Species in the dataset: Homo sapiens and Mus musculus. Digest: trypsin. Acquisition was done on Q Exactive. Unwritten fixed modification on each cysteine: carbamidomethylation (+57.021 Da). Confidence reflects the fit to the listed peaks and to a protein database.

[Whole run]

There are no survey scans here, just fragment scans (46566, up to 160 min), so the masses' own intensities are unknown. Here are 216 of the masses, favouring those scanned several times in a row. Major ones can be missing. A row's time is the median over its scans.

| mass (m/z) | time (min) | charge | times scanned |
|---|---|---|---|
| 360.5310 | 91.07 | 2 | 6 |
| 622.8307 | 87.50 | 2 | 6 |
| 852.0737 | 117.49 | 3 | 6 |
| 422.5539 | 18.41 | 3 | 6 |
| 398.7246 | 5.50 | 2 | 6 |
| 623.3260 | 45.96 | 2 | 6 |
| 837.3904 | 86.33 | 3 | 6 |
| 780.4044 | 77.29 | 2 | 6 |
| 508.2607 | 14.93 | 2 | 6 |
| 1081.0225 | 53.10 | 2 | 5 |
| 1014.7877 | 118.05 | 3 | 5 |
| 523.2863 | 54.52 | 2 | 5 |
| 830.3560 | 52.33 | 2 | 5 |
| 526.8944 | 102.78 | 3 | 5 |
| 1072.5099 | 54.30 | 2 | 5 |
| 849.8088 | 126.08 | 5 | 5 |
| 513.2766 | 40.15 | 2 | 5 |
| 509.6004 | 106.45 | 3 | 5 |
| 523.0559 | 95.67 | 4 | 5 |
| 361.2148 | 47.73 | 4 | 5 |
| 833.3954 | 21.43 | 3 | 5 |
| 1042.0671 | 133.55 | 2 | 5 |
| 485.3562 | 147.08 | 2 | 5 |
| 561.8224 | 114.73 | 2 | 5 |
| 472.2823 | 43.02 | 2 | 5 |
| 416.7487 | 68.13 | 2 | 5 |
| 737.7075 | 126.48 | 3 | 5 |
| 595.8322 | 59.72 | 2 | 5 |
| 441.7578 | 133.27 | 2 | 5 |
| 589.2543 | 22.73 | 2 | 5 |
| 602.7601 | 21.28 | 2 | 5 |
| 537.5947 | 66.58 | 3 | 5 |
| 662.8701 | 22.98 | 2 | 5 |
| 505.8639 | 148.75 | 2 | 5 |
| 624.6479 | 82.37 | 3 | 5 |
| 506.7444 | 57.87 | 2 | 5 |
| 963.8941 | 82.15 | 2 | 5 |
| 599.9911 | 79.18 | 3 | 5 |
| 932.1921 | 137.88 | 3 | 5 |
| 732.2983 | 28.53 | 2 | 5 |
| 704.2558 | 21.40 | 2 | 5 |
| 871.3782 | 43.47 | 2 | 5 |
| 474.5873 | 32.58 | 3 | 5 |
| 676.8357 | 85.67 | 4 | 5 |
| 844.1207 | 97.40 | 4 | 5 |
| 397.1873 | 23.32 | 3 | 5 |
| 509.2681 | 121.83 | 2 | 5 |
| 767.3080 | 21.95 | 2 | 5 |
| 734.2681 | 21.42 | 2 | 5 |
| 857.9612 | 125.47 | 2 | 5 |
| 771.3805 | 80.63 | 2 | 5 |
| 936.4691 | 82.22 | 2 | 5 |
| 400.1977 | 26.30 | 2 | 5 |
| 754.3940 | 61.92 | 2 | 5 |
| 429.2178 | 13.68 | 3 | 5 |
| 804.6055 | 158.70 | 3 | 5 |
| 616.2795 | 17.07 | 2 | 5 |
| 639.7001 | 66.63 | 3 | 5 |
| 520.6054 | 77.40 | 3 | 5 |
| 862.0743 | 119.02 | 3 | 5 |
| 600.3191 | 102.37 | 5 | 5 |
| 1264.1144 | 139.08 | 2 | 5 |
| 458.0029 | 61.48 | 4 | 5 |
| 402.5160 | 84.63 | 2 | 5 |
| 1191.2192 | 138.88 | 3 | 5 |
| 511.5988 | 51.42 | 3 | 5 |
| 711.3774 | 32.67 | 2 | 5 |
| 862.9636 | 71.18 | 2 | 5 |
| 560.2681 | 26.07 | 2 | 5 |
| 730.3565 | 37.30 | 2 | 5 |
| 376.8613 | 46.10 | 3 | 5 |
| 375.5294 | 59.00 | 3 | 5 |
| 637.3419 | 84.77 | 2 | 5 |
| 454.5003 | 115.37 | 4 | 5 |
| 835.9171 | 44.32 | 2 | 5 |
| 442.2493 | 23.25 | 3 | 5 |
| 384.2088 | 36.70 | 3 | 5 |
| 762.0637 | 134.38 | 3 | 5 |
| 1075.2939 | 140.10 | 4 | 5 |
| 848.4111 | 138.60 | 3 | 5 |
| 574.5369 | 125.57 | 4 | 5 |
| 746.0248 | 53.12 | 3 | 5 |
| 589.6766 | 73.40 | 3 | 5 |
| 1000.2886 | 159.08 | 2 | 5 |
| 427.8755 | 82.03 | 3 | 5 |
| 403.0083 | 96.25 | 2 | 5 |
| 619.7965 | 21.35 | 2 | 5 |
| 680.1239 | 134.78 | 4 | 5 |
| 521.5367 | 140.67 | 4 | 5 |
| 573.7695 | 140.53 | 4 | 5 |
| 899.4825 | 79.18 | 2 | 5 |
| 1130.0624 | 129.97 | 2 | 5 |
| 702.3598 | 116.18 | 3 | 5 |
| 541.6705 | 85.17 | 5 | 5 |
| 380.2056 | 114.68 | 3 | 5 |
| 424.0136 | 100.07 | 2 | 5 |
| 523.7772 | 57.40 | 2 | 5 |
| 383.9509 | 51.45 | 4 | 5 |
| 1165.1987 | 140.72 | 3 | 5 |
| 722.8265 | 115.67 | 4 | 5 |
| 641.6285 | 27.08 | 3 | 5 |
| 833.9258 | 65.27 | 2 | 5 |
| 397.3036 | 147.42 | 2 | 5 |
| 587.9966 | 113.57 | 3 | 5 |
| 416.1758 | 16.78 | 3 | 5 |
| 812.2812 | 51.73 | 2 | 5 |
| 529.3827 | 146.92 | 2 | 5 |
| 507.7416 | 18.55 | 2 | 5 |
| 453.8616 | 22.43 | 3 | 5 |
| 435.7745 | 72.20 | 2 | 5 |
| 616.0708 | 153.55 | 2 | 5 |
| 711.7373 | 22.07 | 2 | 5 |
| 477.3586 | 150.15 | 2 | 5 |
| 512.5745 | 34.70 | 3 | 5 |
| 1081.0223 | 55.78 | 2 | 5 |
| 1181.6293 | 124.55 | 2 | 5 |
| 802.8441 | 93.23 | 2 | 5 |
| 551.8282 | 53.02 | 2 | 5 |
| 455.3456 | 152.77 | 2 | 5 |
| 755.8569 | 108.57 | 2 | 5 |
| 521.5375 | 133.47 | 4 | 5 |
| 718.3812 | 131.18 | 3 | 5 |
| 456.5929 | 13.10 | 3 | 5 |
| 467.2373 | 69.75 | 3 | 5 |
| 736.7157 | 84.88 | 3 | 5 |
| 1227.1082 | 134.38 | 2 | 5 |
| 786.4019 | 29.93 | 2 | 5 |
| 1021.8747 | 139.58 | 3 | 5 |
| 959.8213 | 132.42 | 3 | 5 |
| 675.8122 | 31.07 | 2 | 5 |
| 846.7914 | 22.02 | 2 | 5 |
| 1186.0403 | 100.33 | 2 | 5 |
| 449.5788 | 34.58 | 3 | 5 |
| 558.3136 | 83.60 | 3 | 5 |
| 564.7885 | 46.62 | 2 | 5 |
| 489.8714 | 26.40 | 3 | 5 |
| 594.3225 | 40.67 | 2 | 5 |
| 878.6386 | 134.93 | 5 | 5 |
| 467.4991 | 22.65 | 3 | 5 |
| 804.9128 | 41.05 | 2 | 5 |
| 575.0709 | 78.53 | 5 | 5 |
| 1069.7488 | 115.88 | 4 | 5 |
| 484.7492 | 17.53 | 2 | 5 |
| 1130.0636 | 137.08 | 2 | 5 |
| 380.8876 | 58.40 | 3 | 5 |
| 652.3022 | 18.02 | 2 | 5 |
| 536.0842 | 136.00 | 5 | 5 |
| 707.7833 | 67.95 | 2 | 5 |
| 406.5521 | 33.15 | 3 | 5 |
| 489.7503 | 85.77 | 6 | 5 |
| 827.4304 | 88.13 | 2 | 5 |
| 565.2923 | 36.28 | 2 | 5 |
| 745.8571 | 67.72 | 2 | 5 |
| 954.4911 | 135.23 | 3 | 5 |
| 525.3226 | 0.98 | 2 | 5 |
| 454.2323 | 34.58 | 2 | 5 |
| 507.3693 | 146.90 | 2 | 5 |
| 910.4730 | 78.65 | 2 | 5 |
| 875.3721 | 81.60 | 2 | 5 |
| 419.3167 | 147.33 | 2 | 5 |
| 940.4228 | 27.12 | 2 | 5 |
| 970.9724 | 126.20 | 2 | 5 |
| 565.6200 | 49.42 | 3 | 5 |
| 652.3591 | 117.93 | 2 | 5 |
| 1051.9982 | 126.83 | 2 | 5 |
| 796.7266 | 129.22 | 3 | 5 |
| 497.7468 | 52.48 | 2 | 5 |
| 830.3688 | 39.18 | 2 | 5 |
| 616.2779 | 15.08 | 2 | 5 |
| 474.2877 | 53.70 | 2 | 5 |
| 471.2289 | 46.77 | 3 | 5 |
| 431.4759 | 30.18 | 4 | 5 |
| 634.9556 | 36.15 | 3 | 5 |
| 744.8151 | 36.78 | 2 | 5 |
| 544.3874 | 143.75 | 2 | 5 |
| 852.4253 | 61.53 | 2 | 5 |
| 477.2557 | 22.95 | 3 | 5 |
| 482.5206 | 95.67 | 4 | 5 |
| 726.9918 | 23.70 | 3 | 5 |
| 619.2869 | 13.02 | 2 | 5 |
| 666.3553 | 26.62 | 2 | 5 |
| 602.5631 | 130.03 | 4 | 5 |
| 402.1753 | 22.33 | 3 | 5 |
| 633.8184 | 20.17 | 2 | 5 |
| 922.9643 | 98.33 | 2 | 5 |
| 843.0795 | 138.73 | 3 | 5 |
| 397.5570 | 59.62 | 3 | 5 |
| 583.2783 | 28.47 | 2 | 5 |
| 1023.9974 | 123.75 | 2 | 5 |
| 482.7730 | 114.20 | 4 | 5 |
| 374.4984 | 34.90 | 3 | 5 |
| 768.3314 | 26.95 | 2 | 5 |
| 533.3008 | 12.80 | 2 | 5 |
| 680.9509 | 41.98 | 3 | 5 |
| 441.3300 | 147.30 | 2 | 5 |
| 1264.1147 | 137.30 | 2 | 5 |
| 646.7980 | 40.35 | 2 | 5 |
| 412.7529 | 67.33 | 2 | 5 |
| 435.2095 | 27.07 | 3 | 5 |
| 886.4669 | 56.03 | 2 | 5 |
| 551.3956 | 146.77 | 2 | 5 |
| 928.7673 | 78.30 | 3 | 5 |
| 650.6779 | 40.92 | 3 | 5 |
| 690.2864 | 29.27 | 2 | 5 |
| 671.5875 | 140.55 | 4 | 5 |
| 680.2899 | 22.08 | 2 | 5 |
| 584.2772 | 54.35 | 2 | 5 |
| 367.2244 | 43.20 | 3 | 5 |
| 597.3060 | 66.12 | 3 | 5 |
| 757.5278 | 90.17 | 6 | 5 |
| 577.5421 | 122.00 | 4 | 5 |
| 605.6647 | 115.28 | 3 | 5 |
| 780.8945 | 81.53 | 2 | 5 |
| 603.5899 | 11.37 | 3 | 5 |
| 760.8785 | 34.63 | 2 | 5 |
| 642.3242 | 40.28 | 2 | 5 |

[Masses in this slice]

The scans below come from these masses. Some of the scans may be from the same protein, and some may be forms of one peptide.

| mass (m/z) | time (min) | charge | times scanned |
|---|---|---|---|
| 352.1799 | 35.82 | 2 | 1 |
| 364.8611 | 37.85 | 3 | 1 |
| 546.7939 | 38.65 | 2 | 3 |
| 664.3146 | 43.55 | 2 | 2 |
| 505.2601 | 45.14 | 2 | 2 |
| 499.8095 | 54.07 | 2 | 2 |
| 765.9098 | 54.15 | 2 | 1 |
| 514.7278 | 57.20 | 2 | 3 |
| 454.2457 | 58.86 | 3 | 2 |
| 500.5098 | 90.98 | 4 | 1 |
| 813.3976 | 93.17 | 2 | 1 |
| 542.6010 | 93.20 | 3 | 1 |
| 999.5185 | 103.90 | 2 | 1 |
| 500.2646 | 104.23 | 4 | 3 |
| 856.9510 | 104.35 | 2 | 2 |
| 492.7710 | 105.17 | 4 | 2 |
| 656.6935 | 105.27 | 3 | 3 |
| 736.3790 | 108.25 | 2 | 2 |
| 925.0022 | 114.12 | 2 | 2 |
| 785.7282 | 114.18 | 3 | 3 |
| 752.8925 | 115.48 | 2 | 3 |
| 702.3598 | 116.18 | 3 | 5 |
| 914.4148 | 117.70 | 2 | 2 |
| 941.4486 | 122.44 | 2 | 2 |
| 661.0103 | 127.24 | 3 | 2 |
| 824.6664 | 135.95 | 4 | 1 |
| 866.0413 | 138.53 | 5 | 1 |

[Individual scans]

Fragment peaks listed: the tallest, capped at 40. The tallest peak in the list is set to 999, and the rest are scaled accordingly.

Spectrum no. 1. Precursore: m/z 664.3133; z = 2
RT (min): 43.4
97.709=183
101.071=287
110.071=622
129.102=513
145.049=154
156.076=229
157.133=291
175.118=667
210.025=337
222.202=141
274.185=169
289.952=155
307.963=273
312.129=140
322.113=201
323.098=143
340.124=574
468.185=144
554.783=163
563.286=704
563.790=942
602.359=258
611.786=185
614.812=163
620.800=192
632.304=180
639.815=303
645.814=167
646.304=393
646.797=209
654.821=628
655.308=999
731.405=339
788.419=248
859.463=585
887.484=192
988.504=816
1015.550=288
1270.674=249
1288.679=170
Possible sequences:
1) SN[+0.9840]HEQEVNTLR [98%]
From: Keratin, type I cuticular Ha1 (KRT31, Q15323, Homo sapiens) (or a close relative), a common contaminant
Assigned peaks: 175.118 [y1], 602.359 [y5], 731.405 [y6], 859.463 [y7], 988.504 [y8], 563.286 [y9++], 620.800 [y10++], 340.124 [b3], 611.786 [y10-H2O++], 322.113 [b3-H2O], 323.098 [b3-NH3], 312.129 [a3], 655.308 [precursor-H2O++], 101.071 [imm Q], 110.071 [imm H], 563.790 [y9++ isotope]

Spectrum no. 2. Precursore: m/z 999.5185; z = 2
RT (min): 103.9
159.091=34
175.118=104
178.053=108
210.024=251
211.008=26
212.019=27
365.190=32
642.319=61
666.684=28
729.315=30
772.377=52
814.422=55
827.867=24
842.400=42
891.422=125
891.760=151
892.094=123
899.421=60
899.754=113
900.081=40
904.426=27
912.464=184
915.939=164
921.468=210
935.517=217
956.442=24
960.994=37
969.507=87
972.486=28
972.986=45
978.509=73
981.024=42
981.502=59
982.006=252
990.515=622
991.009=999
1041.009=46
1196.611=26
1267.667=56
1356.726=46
Possible sequences:
1) QLERDNAELENLIRER [90%]
From: Keratin, type I cuticular Ha1 (KRT31, Q15323, Homo sapiens) (or a close relative), a common contaminant
Assigned peaks: 175.118 [y1], 1356.726 [y11], 814.422 [y13++], 642.319 [b5], 956.442 [b8], 912.464 [b15++], 990.515 [precursor-H2O++], 991.009 [precursor-NH3++]

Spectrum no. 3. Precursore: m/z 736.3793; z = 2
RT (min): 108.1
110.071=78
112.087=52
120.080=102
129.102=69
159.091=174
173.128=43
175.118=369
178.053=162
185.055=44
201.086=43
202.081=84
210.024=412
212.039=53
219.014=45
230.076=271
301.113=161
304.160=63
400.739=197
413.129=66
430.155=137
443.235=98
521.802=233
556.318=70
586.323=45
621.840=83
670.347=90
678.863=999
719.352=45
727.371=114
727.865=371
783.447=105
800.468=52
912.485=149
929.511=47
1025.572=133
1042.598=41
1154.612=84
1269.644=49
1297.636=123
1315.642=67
Possible sequences:
1) DNAELENLIRER [99%]
From: Keratin, type I cuticular Ha1 (KRT31, Q15323, Homo sapiens) (or a close relative), a common contaminant
Assigned peaks: 175.118 [y1], 304.160 [y2], 800.468 [y6], 400.739 [y6++], 929.511 [y7], 1042.598 [y8], 521.802 [y8++], 586.323 [y9++], 621.840 [y10++], 678.863 [y11++], 230.076 [b2], 301.113 [b3], 430.155 [b4], 1297.636 [b11], 443.235 [y3-NH3], 556.318 [y4-NH3], 783.447 [y6-NH3], 912.485 [y7-NH3], 1025.572 [y8-NH3], 1154.612 [y9-NH3], 670.347 [y11-NH3++], 413.129 [b4-NH3], 202.081 [a2], 1269.644 [a11], 727.371 [precursor-H2O++], 727.865 [precursor-NH3++], 201.086 [internal AE], 112.087 [imm R-NH3]

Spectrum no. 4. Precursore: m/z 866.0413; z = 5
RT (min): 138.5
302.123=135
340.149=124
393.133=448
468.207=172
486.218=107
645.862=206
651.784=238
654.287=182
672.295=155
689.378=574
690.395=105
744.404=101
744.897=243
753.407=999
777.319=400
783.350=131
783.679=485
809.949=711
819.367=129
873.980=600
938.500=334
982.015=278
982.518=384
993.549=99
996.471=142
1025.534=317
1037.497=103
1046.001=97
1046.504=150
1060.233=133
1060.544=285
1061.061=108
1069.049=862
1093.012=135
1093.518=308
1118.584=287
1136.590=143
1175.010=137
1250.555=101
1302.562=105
Possible sequences:
1) EVEQWFTTQTEELNKQVVSSSEQLQSYQAEIIELRR [90%]
From: Keratin, type I cuticular Ha1 (KRT31, Q15323, Homo sapiens) (or a close relative), a common contaminant
Assigned peaks: 645.862 [y10++], 689.378 [y11++], 753.407 [y12++], 809.949 [y13++], 873.980 [y14++], 938.500 [y15++], 982.015 [y16++], 1025.534 [y17++], 1069.049 [y18++], 1118.584 [y19++], 486.218 [b4], 672.295 [b5], 819.367 [b6], 996.471 [b16++], 1046.001 [b17++], 744.404 [y12-H2O++], 744.897 [y12-NH3++], 1060.544 [y18-NH3++], 340.149 [b3-H2O], 468.207 [b4-H2O], 654.287 [b5-H2O], 1037.497 [b17-NH3++], 982.518 [y16++ isotope], 1046.504 [b17++ isotope]

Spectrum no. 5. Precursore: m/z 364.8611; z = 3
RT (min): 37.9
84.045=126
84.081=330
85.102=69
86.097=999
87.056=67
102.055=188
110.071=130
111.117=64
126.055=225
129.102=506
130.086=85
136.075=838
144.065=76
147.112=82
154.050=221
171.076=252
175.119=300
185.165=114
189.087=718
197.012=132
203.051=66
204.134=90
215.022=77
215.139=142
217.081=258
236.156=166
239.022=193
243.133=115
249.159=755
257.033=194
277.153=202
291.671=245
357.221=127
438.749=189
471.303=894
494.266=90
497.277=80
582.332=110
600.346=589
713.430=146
Possible sequences:
1) SEYIEPAKR [99%]
From: Protein virilizer homolog (VIRMA, Q69YN4, Homo sapiens)
Assigned peaks: 175.119 [y1], 471.303 [y4], 236.156 [y4++], 600.346 [y5], 713.430 [y6], 357.221 [y6++], 438.749 [y7++], 217.081 [b2], 582.332 [y5-H2O], 291.671 [y5-H2O++], 494.266 [y8-H2O++], 189.087 [a2], 215.139 [internal IE-CO], 243.133 [internal IE], 249.159 [internal YI-CO], 277.153 [internal YI], 84.045 [imm E-H2O], 84.081 [imm K-NH3], 86.097 [imm L/I], 102.055 [imm E], 136.075 [imm Y]

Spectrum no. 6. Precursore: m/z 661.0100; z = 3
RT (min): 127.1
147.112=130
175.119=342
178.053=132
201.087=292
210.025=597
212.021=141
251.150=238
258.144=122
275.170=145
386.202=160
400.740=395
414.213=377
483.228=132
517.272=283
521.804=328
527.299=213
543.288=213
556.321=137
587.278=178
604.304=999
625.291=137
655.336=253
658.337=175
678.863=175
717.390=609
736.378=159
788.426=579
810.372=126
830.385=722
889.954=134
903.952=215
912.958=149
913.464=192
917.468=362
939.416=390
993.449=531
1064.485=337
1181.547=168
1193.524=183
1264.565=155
Against scan 2, this peptide measures about 17.01 Da lighter. Shared peaks include that scan's y1. Shifted by that mass, divided by the ion's charge: scan 2's b5 to 625.291, b8 to 939.416, b15++ to 903.952.
Possible sequences:
1) [-17.0265]-QLERDNAELENLIRER [90%]
From: Keratin, type I cuticular Ha1 (KRT31, Q15323, Homo sapiens) (or a close relative), a common contaminant
Assigned peaks: 175.119 [y1], 400.740 [y6++], 521.804 [y8++], 678.863 [y11++], 736.378 [y12++], 543.288 [y13+++], 625.291 [b5], 810.372 [b7], 939.416 [b8], 1181.547 [b10], 903.952 [b15++], 556.321 [y4-NH3], 655.336 [precursor-NH3+++]
Further peaks fit a co-eluting peptide: LHYIMGDYAEALSNQQK (3+), giving 147.112 [y1], 251.150 [b2], 275.170 [y2], 414.213 [b3], 517.272 [y4], 527.299 [b4], 604.304 [y5], 658.337 [b5], 717.390 [y6], 788.426 [y7], 830.385 [b7], 917.468 [y8], 993.449 [b8], 1064.485 [b9], 1193.524 [b10], 1264.565 [b11]

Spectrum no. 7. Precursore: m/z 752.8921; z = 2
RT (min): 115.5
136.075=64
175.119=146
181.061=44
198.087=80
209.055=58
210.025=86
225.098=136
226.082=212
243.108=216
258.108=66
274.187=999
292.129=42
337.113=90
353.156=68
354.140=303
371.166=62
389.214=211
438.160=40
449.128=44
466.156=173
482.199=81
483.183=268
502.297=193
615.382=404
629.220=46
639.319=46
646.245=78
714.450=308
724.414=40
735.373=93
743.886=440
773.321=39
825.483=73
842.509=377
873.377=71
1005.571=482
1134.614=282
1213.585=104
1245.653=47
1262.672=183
Possible sequences:
1) QNQEYQVLLDVR [99%]
From: Keratin, type I cuticular Ha1 (KRT31, Q15323, Homo sapiens) (or a close relative), a common contaminant
Assigned peaks: 175.119 [y1], 274.187 [y2], 389.214 [y3], 502.297 [y4], 615.382 [y5], 714.450 [y6], 842.509 [y7], 1005.571 [y8], 1134.614 [y9], 1262.672 [y10], 243.108 [b2], 371.166 [b3], 825.483 [y7-NH3], 1245.653 [y10-NH3], 225.098 [b2-H2O], 226.082 [b2-NH3], 353.156 [b3-H2O], 354.140 [b3-NH3], 482.199 [b4-H2O], 483.183 [b4-NH3], 646.245 [b5-NH3], 773.321 [b6-H2O], 873.377 [b7-NH3], 1213.585 [b10-H2O], 743.886 [precursor-H2O++], 258.108 [internal QE], 292.129 [internal YQ], 136.075 [imm Y]

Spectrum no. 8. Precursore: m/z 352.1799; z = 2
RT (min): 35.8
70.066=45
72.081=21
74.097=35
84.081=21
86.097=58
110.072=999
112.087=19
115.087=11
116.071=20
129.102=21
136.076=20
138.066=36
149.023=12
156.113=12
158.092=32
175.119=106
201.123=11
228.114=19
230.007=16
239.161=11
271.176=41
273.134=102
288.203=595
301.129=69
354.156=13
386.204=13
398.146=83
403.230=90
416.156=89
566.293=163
Possible sequences: unidentified

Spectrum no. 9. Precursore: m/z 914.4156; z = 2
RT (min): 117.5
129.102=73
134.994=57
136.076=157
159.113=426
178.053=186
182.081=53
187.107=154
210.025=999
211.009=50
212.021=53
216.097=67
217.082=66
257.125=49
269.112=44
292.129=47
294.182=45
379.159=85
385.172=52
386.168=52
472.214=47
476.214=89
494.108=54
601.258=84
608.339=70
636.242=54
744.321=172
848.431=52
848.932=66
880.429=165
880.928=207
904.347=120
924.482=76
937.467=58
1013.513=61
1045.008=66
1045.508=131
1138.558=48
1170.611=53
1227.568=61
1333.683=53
Possible sequences:
1) SQQQEPLLCPSYQSY [99%]
From: Keratin, type I cuticular Ha1 (KRT31, Q15323, Homo sapiens) (or a close relative), a common contaminant
Assigned peaks: 182.081 [y1], 269.112 [y2], 744.321 [y6], 904.347 [y7], 1227.568 [y10], 216.097 [b2], 472.214 [b4], 601.258 [b5], 924.482 [b8], 379.159 [y3-H2O], 386.168 [internal QQE], 476.214 [internal PSYQ], 136.076 [imm Y]

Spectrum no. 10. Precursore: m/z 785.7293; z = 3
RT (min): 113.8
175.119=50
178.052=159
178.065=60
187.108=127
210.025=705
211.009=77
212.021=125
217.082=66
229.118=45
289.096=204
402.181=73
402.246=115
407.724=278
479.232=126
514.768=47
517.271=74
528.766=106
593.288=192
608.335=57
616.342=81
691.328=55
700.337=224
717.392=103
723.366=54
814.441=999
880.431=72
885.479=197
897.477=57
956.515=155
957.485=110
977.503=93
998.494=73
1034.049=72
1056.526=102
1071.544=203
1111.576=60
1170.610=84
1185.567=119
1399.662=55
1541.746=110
Possible sequences:
1) CQLGDRLNVEVDAAPTVDLNR [99%]
From: Keratin, type I cuticular Ha1 (KRT31, Q15323, Homo sapiens) (or a close relative), a common contaminant
Assigned peaks: 175.119 [y1], 402.246 [y3], 517.271 [y4], 616.342 [y5], 717.392 [y6], 814.441 [y7], 407.724 [y7++], 885.479 [y8], 956.515 [y9], 1071.544 [y10], 1170.610 [y11], 977.503 [y18++], 1034.049 [y19++], 289.096 [b2], 402.181 [b3], 479.232 [b8++], 1056.526 [b9], 528.766 [b9++], 1185.567 [b10], 593.288 [b10++], 1399.662 [b12], 700.337 [b12++], 1541.746 [b14], 691.328 [b12-H2O++], 229.118 [internal VE]

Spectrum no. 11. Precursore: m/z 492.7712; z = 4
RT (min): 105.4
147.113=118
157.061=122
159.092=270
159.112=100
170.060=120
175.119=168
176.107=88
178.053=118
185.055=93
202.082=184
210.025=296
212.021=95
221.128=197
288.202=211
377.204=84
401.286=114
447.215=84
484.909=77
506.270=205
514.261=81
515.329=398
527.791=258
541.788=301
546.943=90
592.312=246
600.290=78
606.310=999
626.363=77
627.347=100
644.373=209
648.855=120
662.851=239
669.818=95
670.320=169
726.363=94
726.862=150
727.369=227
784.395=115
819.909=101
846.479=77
Possible sequences:
1) VRQLERDNAELENLIR [99%]
From: Keratin, type I cuticular Ha1 (KRT31, Q15323, Homo sapiens) (or a close relative), a common contaminant
Assigned peaks: 175.119 [y1], 288.202 [y2], 401.286 [y3], 515.329 [y4], 644.373 [y5], 626.363 [b5], 506.270 [b8++], 541.788 [b9++], 606.310 [b10++], 662.851 [b11++], 727.369 [b12++], 784.395 [b13++], 627.347 [y5-NH3], 514.261 [internal LERD]

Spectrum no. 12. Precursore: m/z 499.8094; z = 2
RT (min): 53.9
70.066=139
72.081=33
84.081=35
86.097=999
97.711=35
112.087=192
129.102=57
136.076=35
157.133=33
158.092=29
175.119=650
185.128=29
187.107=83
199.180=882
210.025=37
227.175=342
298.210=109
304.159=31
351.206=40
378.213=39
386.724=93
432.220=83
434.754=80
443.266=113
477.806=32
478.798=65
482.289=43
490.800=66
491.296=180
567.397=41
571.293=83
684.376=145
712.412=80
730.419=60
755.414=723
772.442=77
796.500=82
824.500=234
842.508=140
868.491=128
Possible sequences:
1) LIALRQER [95%]
From: Serine/Arginine-related protein 53 (RSRC1, Q96IZ7, Homo sapiens)
Assigned peaks: 175.119 [y1], 304.159 [y2], 432.220 [y3], 351.206 [y5++], 772.442 [y6], 386.724 [y6++], 443.266 [y7++], 227.175 [b2], 298.210 [b3], 567.397 [b5], 824.500 [b7], 158.092 [y1-NH3], 571.293 [y4-NH3], 684.376 [y5-NH3], 755.414 [y6-NH3], 378.213 [y6-NH3++], 868.491 [y7-NH3], 434.754 [y7-NH3++], 199.180 [a2], 796.500 [a7], 490.800 [precursor-H2O++], 491.296 [precursor-NH3++], 157.133 [internal IA-CO], 185.128 [internal IA], 86.097 [imm L/I], 112.087 [imm R-NH3]

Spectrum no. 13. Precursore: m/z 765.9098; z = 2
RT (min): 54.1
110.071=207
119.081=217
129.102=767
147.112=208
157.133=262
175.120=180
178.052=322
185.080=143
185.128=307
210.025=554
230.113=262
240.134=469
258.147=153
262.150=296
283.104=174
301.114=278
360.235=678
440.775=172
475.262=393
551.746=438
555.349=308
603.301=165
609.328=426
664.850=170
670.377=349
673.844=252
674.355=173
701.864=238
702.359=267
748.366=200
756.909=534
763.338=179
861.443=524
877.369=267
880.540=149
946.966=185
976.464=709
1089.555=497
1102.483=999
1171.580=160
Possible sequences:
1) ALEKLDGTEVN[+0.9840]GRK [99%]
From: Serine/arginine-rich splicing factor 4 (SRSF4, Q08170, Homo sapiens)
Assigned peaks: 147.112 [y1], 360.235 [y3], 475.262 [y4], 861.443 [y8], 976.464 [y9], 1089.555 [y10], 609.328 [y11++], 673.844 [y12++], 185.128 [b2], 555.349 [b5], 670.377 [b6], 1171.580 [b11], 129.102 [y1-H2O], 664.850 [y12-H2O++], 157.133 [a2], 756.909 [precursor-H2O++], 240.134 [internal EK-H2O], 258.147 [internal EK]

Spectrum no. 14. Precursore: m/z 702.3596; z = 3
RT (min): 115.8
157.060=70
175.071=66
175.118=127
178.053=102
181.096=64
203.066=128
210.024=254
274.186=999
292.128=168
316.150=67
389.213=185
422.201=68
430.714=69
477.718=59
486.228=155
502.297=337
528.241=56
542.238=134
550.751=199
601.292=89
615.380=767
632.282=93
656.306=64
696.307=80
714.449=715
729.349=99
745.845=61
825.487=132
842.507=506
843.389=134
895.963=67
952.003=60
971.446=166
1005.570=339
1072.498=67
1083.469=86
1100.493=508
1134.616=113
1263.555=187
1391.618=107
Compared with scan 7, the neutral mass is about 600.29 Da heavier. Shared peaks include scan 7's y2, y3, y4, y5, y6, y7, y8 and y9. Shifted by that mass: that scan's b2 to 843.389 (b7 here), b3 to 971.446 (b8 here).
Possible sequences:
1) SDLERQNQEYQVLLDVR [99%]
From: Keratin, type I cuticular Ha1 (KRT31, Q15323, Homo sapiens) (or a close relative), a common contaminant
Assigned peaks: 175.118 [y1], 274.186 [y2], 389.213 [y3], 502.297 [y4], 615.380 [y5], 714.449 [y6], 842.507 [y7], 1005.570 [y8], 1134.616 [y9], 952.003 [y15++], 203.066 [b2], 316.150 [b3], 601.292 [b5], 729.349 [b6], 843.389 [b7], 422.201 [b7++], 971.446 [b8], 486.228 [b8++], 1100.493 [b9], 550.751 [b9++], 1263.555 [b10], 632.282 [b10++], 1391.618 [b11], 696.307 [b11++], 745.845 [b12++], 825.487 [y7-NH3], 477.718 [b8-NH3++], 1083.469 [b9-NH3], 542.238 [b9-NH3++], 175.071 [a2], 1072.498 [a9], 292.128 [internal YQ]

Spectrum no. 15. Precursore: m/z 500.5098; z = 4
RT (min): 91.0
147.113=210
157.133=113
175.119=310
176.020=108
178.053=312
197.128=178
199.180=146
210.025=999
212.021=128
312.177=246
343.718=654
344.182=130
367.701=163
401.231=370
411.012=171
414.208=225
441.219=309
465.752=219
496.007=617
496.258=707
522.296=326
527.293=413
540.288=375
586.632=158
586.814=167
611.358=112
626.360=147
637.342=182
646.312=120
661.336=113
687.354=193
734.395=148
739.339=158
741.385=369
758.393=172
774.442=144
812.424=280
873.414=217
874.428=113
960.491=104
Possible sequences:
1) QLERDNAELEN[+0.9840]LIRER [99%]
From: Keratin, type I cuticular Ha1 (KRT31, Q15323, Homo sapiens) (or a close relative), a common contaminant
Assigned peaks: 175.119 [y1], 343.718 [y5++], 401.231 [y6++], 465.752 [y7++], 522.296 [y8++], 586.814 [y9++], 586.632 [y14+++], 527.293 [b4], 414.208 [b7++], 739.339 [b6-NH3], 496.007 [precursor-H2O++++], 496.258 [precursor-NH3++++]

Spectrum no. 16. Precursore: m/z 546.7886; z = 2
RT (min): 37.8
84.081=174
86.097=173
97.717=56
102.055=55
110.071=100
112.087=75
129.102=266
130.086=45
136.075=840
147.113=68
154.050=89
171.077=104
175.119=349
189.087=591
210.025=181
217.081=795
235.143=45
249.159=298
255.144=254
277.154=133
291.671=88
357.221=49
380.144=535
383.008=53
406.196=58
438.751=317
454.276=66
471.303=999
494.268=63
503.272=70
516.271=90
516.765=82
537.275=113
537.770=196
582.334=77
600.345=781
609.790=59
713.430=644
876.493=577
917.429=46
Same neutral mass as scan 5, in a different charge state and at about the same time. Shared peaks include scan 5's b2, y1, y4, y5, y6, y6++ and y7++.
Possible sequences:
1) SEYIEPAKR [99%]
From: Protein virilizer homolog (VIRMA, Q69YN4, Homo sapiens)
Assigned peaks: 175.119 [y1], 471.303 [y4], 600.345 [y5], 713.430 [y6], 357.221 [y6++], 876.493 [y7], 438.751 [y7++], 503.272 [y8++], 217.081 [b2], 380.144 [b3], 454.276 [y4-NH3], 582.334 [y5-H2O], 291.671 [y5-H2O++], 494.268 [y8-H2O++], 189.087 [a2], 249.159 [internal YI-CO], 277.154 [internal YI], 406.196 [internal EYI], 84.081 [imm K-NH3], 86.097 [imm L/I], 102.055 [imm E], 112.087 [imm R-NH3], 136.075 [imm Y]

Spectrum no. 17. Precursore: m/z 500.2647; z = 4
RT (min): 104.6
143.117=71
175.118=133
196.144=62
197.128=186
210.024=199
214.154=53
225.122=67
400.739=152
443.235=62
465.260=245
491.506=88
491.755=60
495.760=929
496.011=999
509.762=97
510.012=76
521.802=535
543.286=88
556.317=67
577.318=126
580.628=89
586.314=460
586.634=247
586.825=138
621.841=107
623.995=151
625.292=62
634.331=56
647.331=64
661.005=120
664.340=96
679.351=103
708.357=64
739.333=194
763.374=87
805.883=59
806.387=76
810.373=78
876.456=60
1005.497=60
Relative to scan 15, the neutral mass is about 0.98 Da lighter. The peaks in common include scan 15's y1. Shifted by that mass, divided by the ion's charge: scan 15's y6++ to 400.739, y7++ to 465.260, y8++ to 521.802.
Possible sequences:
1) QLERDNAELENLIRER [99%]
From: Keratin, type I cuticular Ha1 (KRT31, Q15323, Homo sapiens) (or a close relative), a common contaminant
Assigned peaks: 175.118 [y1], 400.739 [y6++], 465.260 [y7++], 521.802 [y8++], 621.841 [y10++], 543.286 [y13+++], 623.995 [y15+++], 443.235 [y3-NH3], 556.317 [y4-NH3], 577.318 [y9-H2O++], 225.122 [b2-NH3], 625.292 [b5-NH3], 739.333 [b6-NH3], 810.373 [b7-NH3], 214.154 [a2], 495.760 [precursor-H2O++++], 496.011 [precursor-NH3++++]

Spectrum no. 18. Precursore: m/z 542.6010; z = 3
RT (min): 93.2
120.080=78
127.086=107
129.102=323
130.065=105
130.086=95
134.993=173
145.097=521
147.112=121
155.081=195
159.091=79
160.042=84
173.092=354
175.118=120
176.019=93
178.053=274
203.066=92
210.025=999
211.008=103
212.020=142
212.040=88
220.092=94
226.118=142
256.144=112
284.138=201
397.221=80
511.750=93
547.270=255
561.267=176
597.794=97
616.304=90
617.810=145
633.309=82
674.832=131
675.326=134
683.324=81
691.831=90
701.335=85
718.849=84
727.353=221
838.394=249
Possible sequences:
1) ATAAECLRHPWLNS [90%]
From: SRSF protein kinase 1 (SRPK1, Q96SB4, Homo sapiens)
Assigned peaks: 220.092 [y2], 616.304 [y5], 691.831 [y11++], 727.353 [y12++], 173.092 [b2], 203.066 [y2-NH3], 683.324 [y11-NH3++], 155.081 [b2-H2O], 226.118 [b3-H2O], 145.097 [a2], 397.221 [internal PWL], 159.091 [imm W]

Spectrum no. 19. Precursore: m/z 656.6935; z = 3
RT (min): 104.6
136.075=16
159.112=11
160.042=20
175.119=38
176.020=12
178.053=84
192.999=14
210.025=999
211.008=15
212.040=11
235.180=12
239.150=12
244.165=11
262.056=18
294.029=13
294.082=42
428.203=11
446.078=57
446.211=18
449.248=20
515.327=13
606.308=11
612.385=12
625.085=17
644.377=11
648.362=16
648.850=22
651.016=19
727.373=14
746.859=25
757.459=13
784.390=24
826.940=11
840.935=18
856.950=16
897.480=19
Same neutral mass as scan 11, at another charge. Recurring here: that scan's b10++, b12++, b13++, y1, y4 and y5.
Possible sequences:
1) VRQLERDNAELENLIR [90%]
From: Keratin, type I cuticular Ha1 (KRT31, Q15323, Homo sapiens) (or a close relative), a common contaminant
Assigned peaks: 175.119 [y1], 515.327 [y4], 644.377 [y5], 757.459 [y6], 856.950 [y14++], 897.480 [b7], 449.248 [b7++], 606.308 [b10++], 727.373 [b12++], 784.390 [b13++], 840.935 [b14++], 239.150 [b2-NH3], 651.016 [precursor-NH3+++]

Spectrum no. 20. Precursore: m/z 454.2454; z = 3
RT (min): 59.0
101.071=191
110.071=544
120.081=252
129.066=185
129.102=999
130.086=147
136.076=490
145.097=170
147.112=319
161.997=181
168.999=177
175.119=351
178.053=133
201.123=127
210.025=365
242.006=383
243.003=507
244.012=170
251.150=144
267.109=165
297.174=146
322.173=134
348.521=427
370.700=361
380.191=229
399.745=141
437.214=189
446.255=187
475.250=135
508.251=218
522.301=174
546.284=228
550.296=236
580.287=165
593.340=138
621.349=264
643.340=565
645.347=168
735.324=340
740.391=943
Possible sequences:
1) AGLEHLPPAEQAK [99%]
From: Serine/Arginine-related protein 53 (RSRC1, Q96IZ7, Homo sapiens)
Assigned peaks: 147.112 [y1], 475.250 [y4], 546.284 [y5], 643.340 [y6], 322.173 [y6++], 740.391 [y7], 370.700 [y7++], 645.347 [y12++], 129.066 [b2], 508.251 [b5], 129.102 [y1-H2O], 130.086 [y1-NH3], 201.123 [y2-NH3], 101.071 [a2], 380.191 [internal LEH], 437.214 [internal GLEH], 110.071 [imm H]

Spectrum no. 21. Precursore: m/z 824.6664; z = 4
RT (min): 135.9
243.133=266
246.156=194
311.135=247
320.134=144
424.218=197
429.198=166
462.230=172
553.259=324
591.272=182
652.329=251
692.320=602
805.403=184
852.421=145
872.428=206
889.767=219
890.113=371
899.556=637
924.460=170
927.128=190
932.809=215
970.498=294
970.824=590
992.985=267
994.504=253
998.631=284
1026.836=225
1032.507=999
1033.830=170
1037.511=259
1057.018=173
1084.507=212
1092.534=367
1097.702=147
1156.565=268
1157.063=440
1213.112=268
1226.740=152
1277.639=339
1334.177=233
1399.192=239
Possible sequences:
1) TVN[+0.9840]ALEIELQAQHNLRDSLENTLTESEAR [70%]
2) TVNALEIELQAQHNLRDSLENTLTESEAR as its M+1 isotope [15%]
A deamidated peptide is hard to tell from a heavier isotope of the unmodified one.
From: Keratin, type I cuticular Ha1 (KRT31, Q15323, Homo sapiens) (or a close relative), a common contaminant
Assigned peaks, assuming the first: 246.156 [y2], 462.230 [y4], 591.272 [y5], 692.320 [y6], 805.403 [y7], 924.460 [y16++], 992.985 [y17++], 1057.018 [y18++], 1092.534 [y19++], 1156.565 [y20++], 1213.112 [y21++], 1277.639 [y22++], 1334.177 [y23++], 932.809 [y24+++], 970.498 [y25+++], 1032.507 [y27+++], 243.133 [internal LE], 429.198 [internal N[+0.9840]ALE], 970.824 [y25+++ isotope], 1157.063 [y20++ isotope]

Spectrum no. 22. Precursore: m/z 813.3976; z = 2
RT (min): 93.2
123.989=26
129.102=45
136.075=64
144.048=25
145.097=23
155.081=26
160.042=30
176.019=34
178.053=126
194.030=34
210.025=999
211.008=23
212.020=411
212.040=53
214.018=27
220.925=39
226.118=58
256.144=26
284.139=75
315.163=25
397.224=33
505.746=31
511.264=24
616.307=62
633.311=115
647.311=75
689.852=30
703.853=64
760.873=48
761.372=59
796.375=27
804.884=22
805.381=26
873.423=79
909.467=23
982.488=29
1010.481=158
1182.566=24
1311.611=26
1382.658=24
Possible sequences:
1) ATAAECLRHPWLNS [99%]
From: SRSF protein kinase 1 (SRPK1, Q96SB4, Homo sapiens)
Assigned peaks: 616.307 [y5], 909.467 [y7], 1311.611 [y10], 1382.658 [y11], 315.163 [b4], 873.423 [b8], 1010.481 [b9], 505.746 [b9++], 647.311 [b11++], 703.853 [b12++], 760.873 [b13++], 155.081 [b2-H2O], 226.118 [b3-H2O], 145.097 [a2], 982.488 [a9], 804.884 [precursor-NH3++], 397.224 [internal PWL], 511.264 [internal PWLN], 761.372 [b13++ isotope], 805.381 [precursor-NH3++ isotope]

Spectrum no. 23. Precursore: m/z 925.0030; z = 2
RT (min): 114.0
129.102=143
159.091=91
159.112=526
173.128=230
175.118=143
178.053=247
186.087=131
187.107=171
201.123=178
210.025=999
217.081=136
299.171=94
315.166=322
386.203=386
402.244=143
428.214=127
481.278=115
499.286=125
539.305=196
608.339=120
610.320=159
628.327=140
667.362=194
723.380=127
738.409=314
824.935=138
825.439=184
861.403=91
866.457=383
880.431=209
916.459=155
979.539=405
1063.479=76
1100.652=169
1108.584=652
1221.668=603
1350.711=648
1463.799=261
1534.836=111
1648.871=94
Possible sequences:
1) TVNALEIELQAQHNLR [99%]
From: Keratin, type I cuticular Ha1 (KRT31, Q15323, Homo sapiens) (or a close relative), a common contaminant
Assigned peaks: 175.118 [y1], 402.244 [y3], 539.305 [y4], 667.362 [y5], 866.457 [y7], 979.539 [y8], 1108.584 [y9], 1221.668 [y10], 1350.711 [y11], 1463.799 [y12], 1534.836 [y13], 1648.871 [y14], 824.935 [y14++], 201.123 [b2], 315.166 [b3], 386.203 [b4], 499.286 [b5], 628.327 [b6], 481.278 [b5-H2O], 610.320 [b6-H2O], 173.128 [a2], 186.087 [internal NA], 299.171 [internal NAL], 428.214 [internal NALE], 825.439 [y14++ isotope]

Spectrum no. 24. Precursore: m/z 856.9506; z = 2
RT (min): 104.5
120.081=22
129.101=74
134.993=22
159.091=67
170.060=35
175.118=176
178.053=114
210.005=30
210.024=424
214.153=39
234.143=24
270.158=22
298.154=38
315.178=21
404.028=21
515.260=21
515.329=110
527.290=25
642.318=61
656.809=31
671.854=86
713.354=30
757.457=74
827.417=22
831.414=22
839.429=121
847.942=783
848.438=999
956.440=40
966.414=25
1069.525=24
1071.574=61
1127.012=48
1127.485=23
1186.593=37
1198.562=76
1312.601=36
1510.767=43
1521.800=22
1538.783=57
Compared with scan 11, this peptide measures about 255.17 Da lighter. The peaks in common include scan 11's y1 and y4. Moved by the same mass, divided by the ion's charge: scan 11's b13++ to 656.809 (b11++ here).
Possible sequences:
1) QLERDNAELENLIR [99%]
From: Keratin, type I cuticular Ha1 (KRT31, Q15323, Homo sapiens) (or a close relative), a common contaminant
Assigned peaks: 175.118 [y1], 515.329 [y4], 757.457 [y6], 1071.574 [y9], 1186.593 [y10], 671.854 [y11++], 527.290 [b4], 642.318 [b5], 956.440 [b8], 1069.525 [b9], 1198.562 [b10], 1312.601 [b11], 656.809 [b11++], 713.354 [b12++], 1538.783 [b13], 214.153 [a2], 847.942 [precursor-H2O++], 848.438 [precursor-NH3++]

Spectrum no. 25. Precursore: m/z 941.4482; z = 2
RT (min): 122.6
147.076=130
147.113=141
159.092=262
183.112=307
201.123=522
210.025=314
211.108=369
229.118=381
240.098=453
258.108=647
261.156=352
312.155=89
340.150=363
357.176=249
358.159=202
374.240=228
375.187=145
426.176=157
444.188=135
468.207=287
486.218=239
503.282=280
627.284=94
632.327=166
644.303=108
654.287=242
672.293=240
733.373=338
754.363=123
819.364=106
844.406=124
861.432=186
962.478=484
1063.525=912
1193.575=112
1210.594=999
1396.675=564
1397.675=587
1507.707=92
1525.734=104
Compared with scan 4, this peptide measures about 2444.29 Da lighter. Shared peaks include that scan's b4, b5 and b6.
Possible sequences:
1) EVEQWFTTQTEELNK [99%]
From: Keratin, type I cuticular Ha1 (KRT31, Q15323, Homo sapiens) (or a close relative), a common contaminant
Assigned peaks: 147.113 [y1], 261.156 [y2], 374.240 [y3], 503.282 [y4], 632.327 [y5], 733.373 [y6], 861.432 [y7], 962.478 [y8], 1063.525 [y9], 1210.594 [y10], 1396.675 [y11], 229.118 [b2], 358.159 [b3], 486.218 [b4], 672.293 [b5], 819.364 [b6], 844.406 [y7-NH3], 1193.575 [y10-NH3], 1507.707 [y12-NH3], 754.363 [y12-NH3++], 211.108 [b2-H2O], 340.150 [b3-H2O], 468.207 [b4-H2O], 654.287 [b5-H2O], 201.123 [a2], 644.303 [a5], 240.098 [internal EQ-H2O], 258.108 [internal EQ], 357.176 [internal VEQ], 426.176 [internal EQW-H2O], 444.188 [internal EQW], 159.092 [imm W], 1397.675 [y11 isotope]

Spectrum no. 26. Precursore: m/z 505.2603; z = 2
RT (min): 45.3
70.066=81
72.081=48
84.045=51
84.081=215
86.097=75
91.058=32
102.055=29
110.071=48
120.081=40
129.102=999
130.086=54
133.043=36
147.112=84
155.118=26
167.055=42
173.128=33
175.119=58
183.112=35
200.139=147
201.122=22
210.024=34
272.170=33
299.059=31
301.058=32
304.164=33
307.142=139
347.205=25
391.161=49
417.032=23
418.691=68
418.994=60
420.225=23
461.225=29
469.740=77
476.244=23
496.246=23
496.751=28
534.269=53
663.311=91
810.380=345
Possible sequences:
1) AKFENLCK [99%]
From: Heat shock protein HSP 90-beta (HSP90AB1, P08238, Homo sapiens) (or a close relative)
Assigned peaks: 147.112 [y1], 307.142 [y2], 420.225 [y3], 534.269 [y4], 663.311 [y5], 810.380 [y6], 469.740 [y7++], 200.139 [b2], 347.205 [b3], 476.244 [b4], 129.102 [y1-H2O], 130.086 [y1-NH3], 461.225 [y7-NH3++], 183.112 [b2-NH3], 391.161 [internal FEN], 84.045 [imm E-H2O], 84.081 [imm K-NH3], 86.097 [imm L/I], 102.055 [imm E], 120.081 [imm F], 133.043 [imm C(cam)]

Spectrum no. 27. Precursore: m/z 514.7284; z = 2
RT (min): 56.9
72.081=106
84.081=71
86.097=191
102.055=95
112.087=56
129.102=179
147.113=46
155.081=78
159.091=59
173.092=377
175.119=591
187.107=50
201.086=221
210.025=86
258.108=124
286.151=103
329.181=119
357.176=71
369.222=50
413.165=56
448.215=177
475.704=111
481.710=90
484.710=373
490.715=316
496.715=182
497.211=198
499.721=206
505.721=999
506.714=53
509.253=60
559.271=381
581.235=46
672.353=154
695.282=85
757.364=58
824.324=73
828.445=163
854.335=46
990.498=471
Possible sequences: not identified

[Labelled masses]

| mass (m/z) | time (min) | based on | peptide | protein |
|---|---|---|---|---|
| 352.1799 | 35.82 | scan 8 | unassigned | - |
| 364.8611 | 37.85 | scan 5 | SEYIEPAKR | VIRMA |
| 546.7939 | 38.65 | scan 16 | SEYIEPAKR | VIRMA |
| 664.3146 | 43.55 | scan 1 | SN[+0.9840]HEQEVNTLR | KRT31 of Homo sapiens (or a close relative), a contaminant |
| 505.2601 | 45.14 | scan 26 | AKFENLCK | HSP90AB1 (or a close relative) |
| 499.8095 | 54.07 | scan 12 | LIALRQER | RSRC1 |
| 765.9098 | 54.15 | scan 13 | ALEKLDGTEVN[+0.9840]GRK | SRSF4 |
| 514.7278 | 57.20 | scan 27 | unassigned | - |
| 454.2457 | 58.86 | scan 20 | AGLEHLPPAEQAK | RSRC1 |
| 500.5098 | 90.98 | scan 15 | QLERDNAELEN[+0.9840]LIRER | KRT31 of Homo sapiens (or a close relative), a contaminant |
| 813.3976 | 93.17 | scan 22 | ATAAECLRHPWLNS | SRPK1 |
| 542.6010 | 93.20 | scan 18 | ATAAECLRHPWLNS | SRPK1 |
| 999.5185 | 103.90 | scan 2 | QLERDNAELENLIRER | KRT31 of Homo sapiens (or a close relative), a contaminant |
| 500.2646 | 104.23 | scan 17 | QLERDNAELENLIRER | KRT31 of Homo sapiens (or a close relative), a contaminant |
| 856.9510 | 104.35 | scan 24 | QLERDNAELENLIR | KRT31 of Homo sapiens (or a close relative), a contaminant |
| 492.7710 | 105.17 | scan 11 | VRQLERDNAELENLIR | KRT31 of Homo sapiens (or a close relative), a contaminant |
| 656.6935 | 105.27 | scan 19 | VRQLERDNAELENLIR | KRT31 of Homo sapiens (or a close relative), a contaminant |
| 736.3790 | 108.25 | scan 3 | DNAELENLIRER | KRT31 of Homo sapiens (or a close relative), a contaminant |
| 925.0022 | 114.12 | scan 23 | TVNALEIELQAQHNLR | KRT31 of Homo sapiens (or a close relative), a contaminant |
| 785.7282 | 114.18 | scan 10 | CQLGDRLNVEVDAAPTVDLNR | KRT31 of Homo sapiens (or a close relative), a contaminant |
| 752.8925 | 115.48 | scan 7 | QNQEYQVLLDVR | KRT31 of Homo sapiens (or a close relative), a contaminant |
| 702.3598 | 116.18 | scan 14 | SDLERQNQEYQVLLDVR | KRT31 of Homo sapiens (or a close relative), a contaminant |
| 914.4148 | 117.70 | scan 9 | SQQQEPLLCPSYQSY | KRT31 of Homo sapiens (or a close relative), a contaminant |
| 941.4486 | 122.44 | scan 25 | EVEQWFTTQTEELNK | KRT31 of Homo sapiens (or a close relative), a contaminant |
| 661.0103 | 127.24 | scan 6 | [-17.0265]-QLERDNAELENLIRER | KRT31 of Homo sapiens (or a close relative), a contaminant |
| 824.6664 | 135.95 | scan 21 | TVN[+0.9840]ALEIELQAQHNLRDSLENTLTESEAR (uncertain) | KRT31 of Homo sapiens (or a close relative), a contaminant |
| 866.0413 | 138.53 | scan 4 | EVEQWFTTQTEELNKQVVSSSEQLQSYQAEIIELRR | KRT31 of Homo sapiens (or a close relative), a contaminant |

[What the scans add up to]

- Scans 1, 2, 3, 4, 6, 7, 9, 10, 11, 14, 15, 17, 19, 21, 23, 24 and 25: 13 peptides of Keratin, type I cuticular Ha1 (KRT31, Q15323, Homo sapiens), a common contaminant. These scans cover residues 74-106, 192-223, 242-306 and 330-346 of its 416 residues. 10 of the peptides could also come from a close relative.
- Scans 12 and 20: 2 peptides of Serine/Arginine-related protein 53 (RSRC1, Q96IZ7, Homo sapiens). These scans cover residues 172-184 and 320-327 of its 334 residues.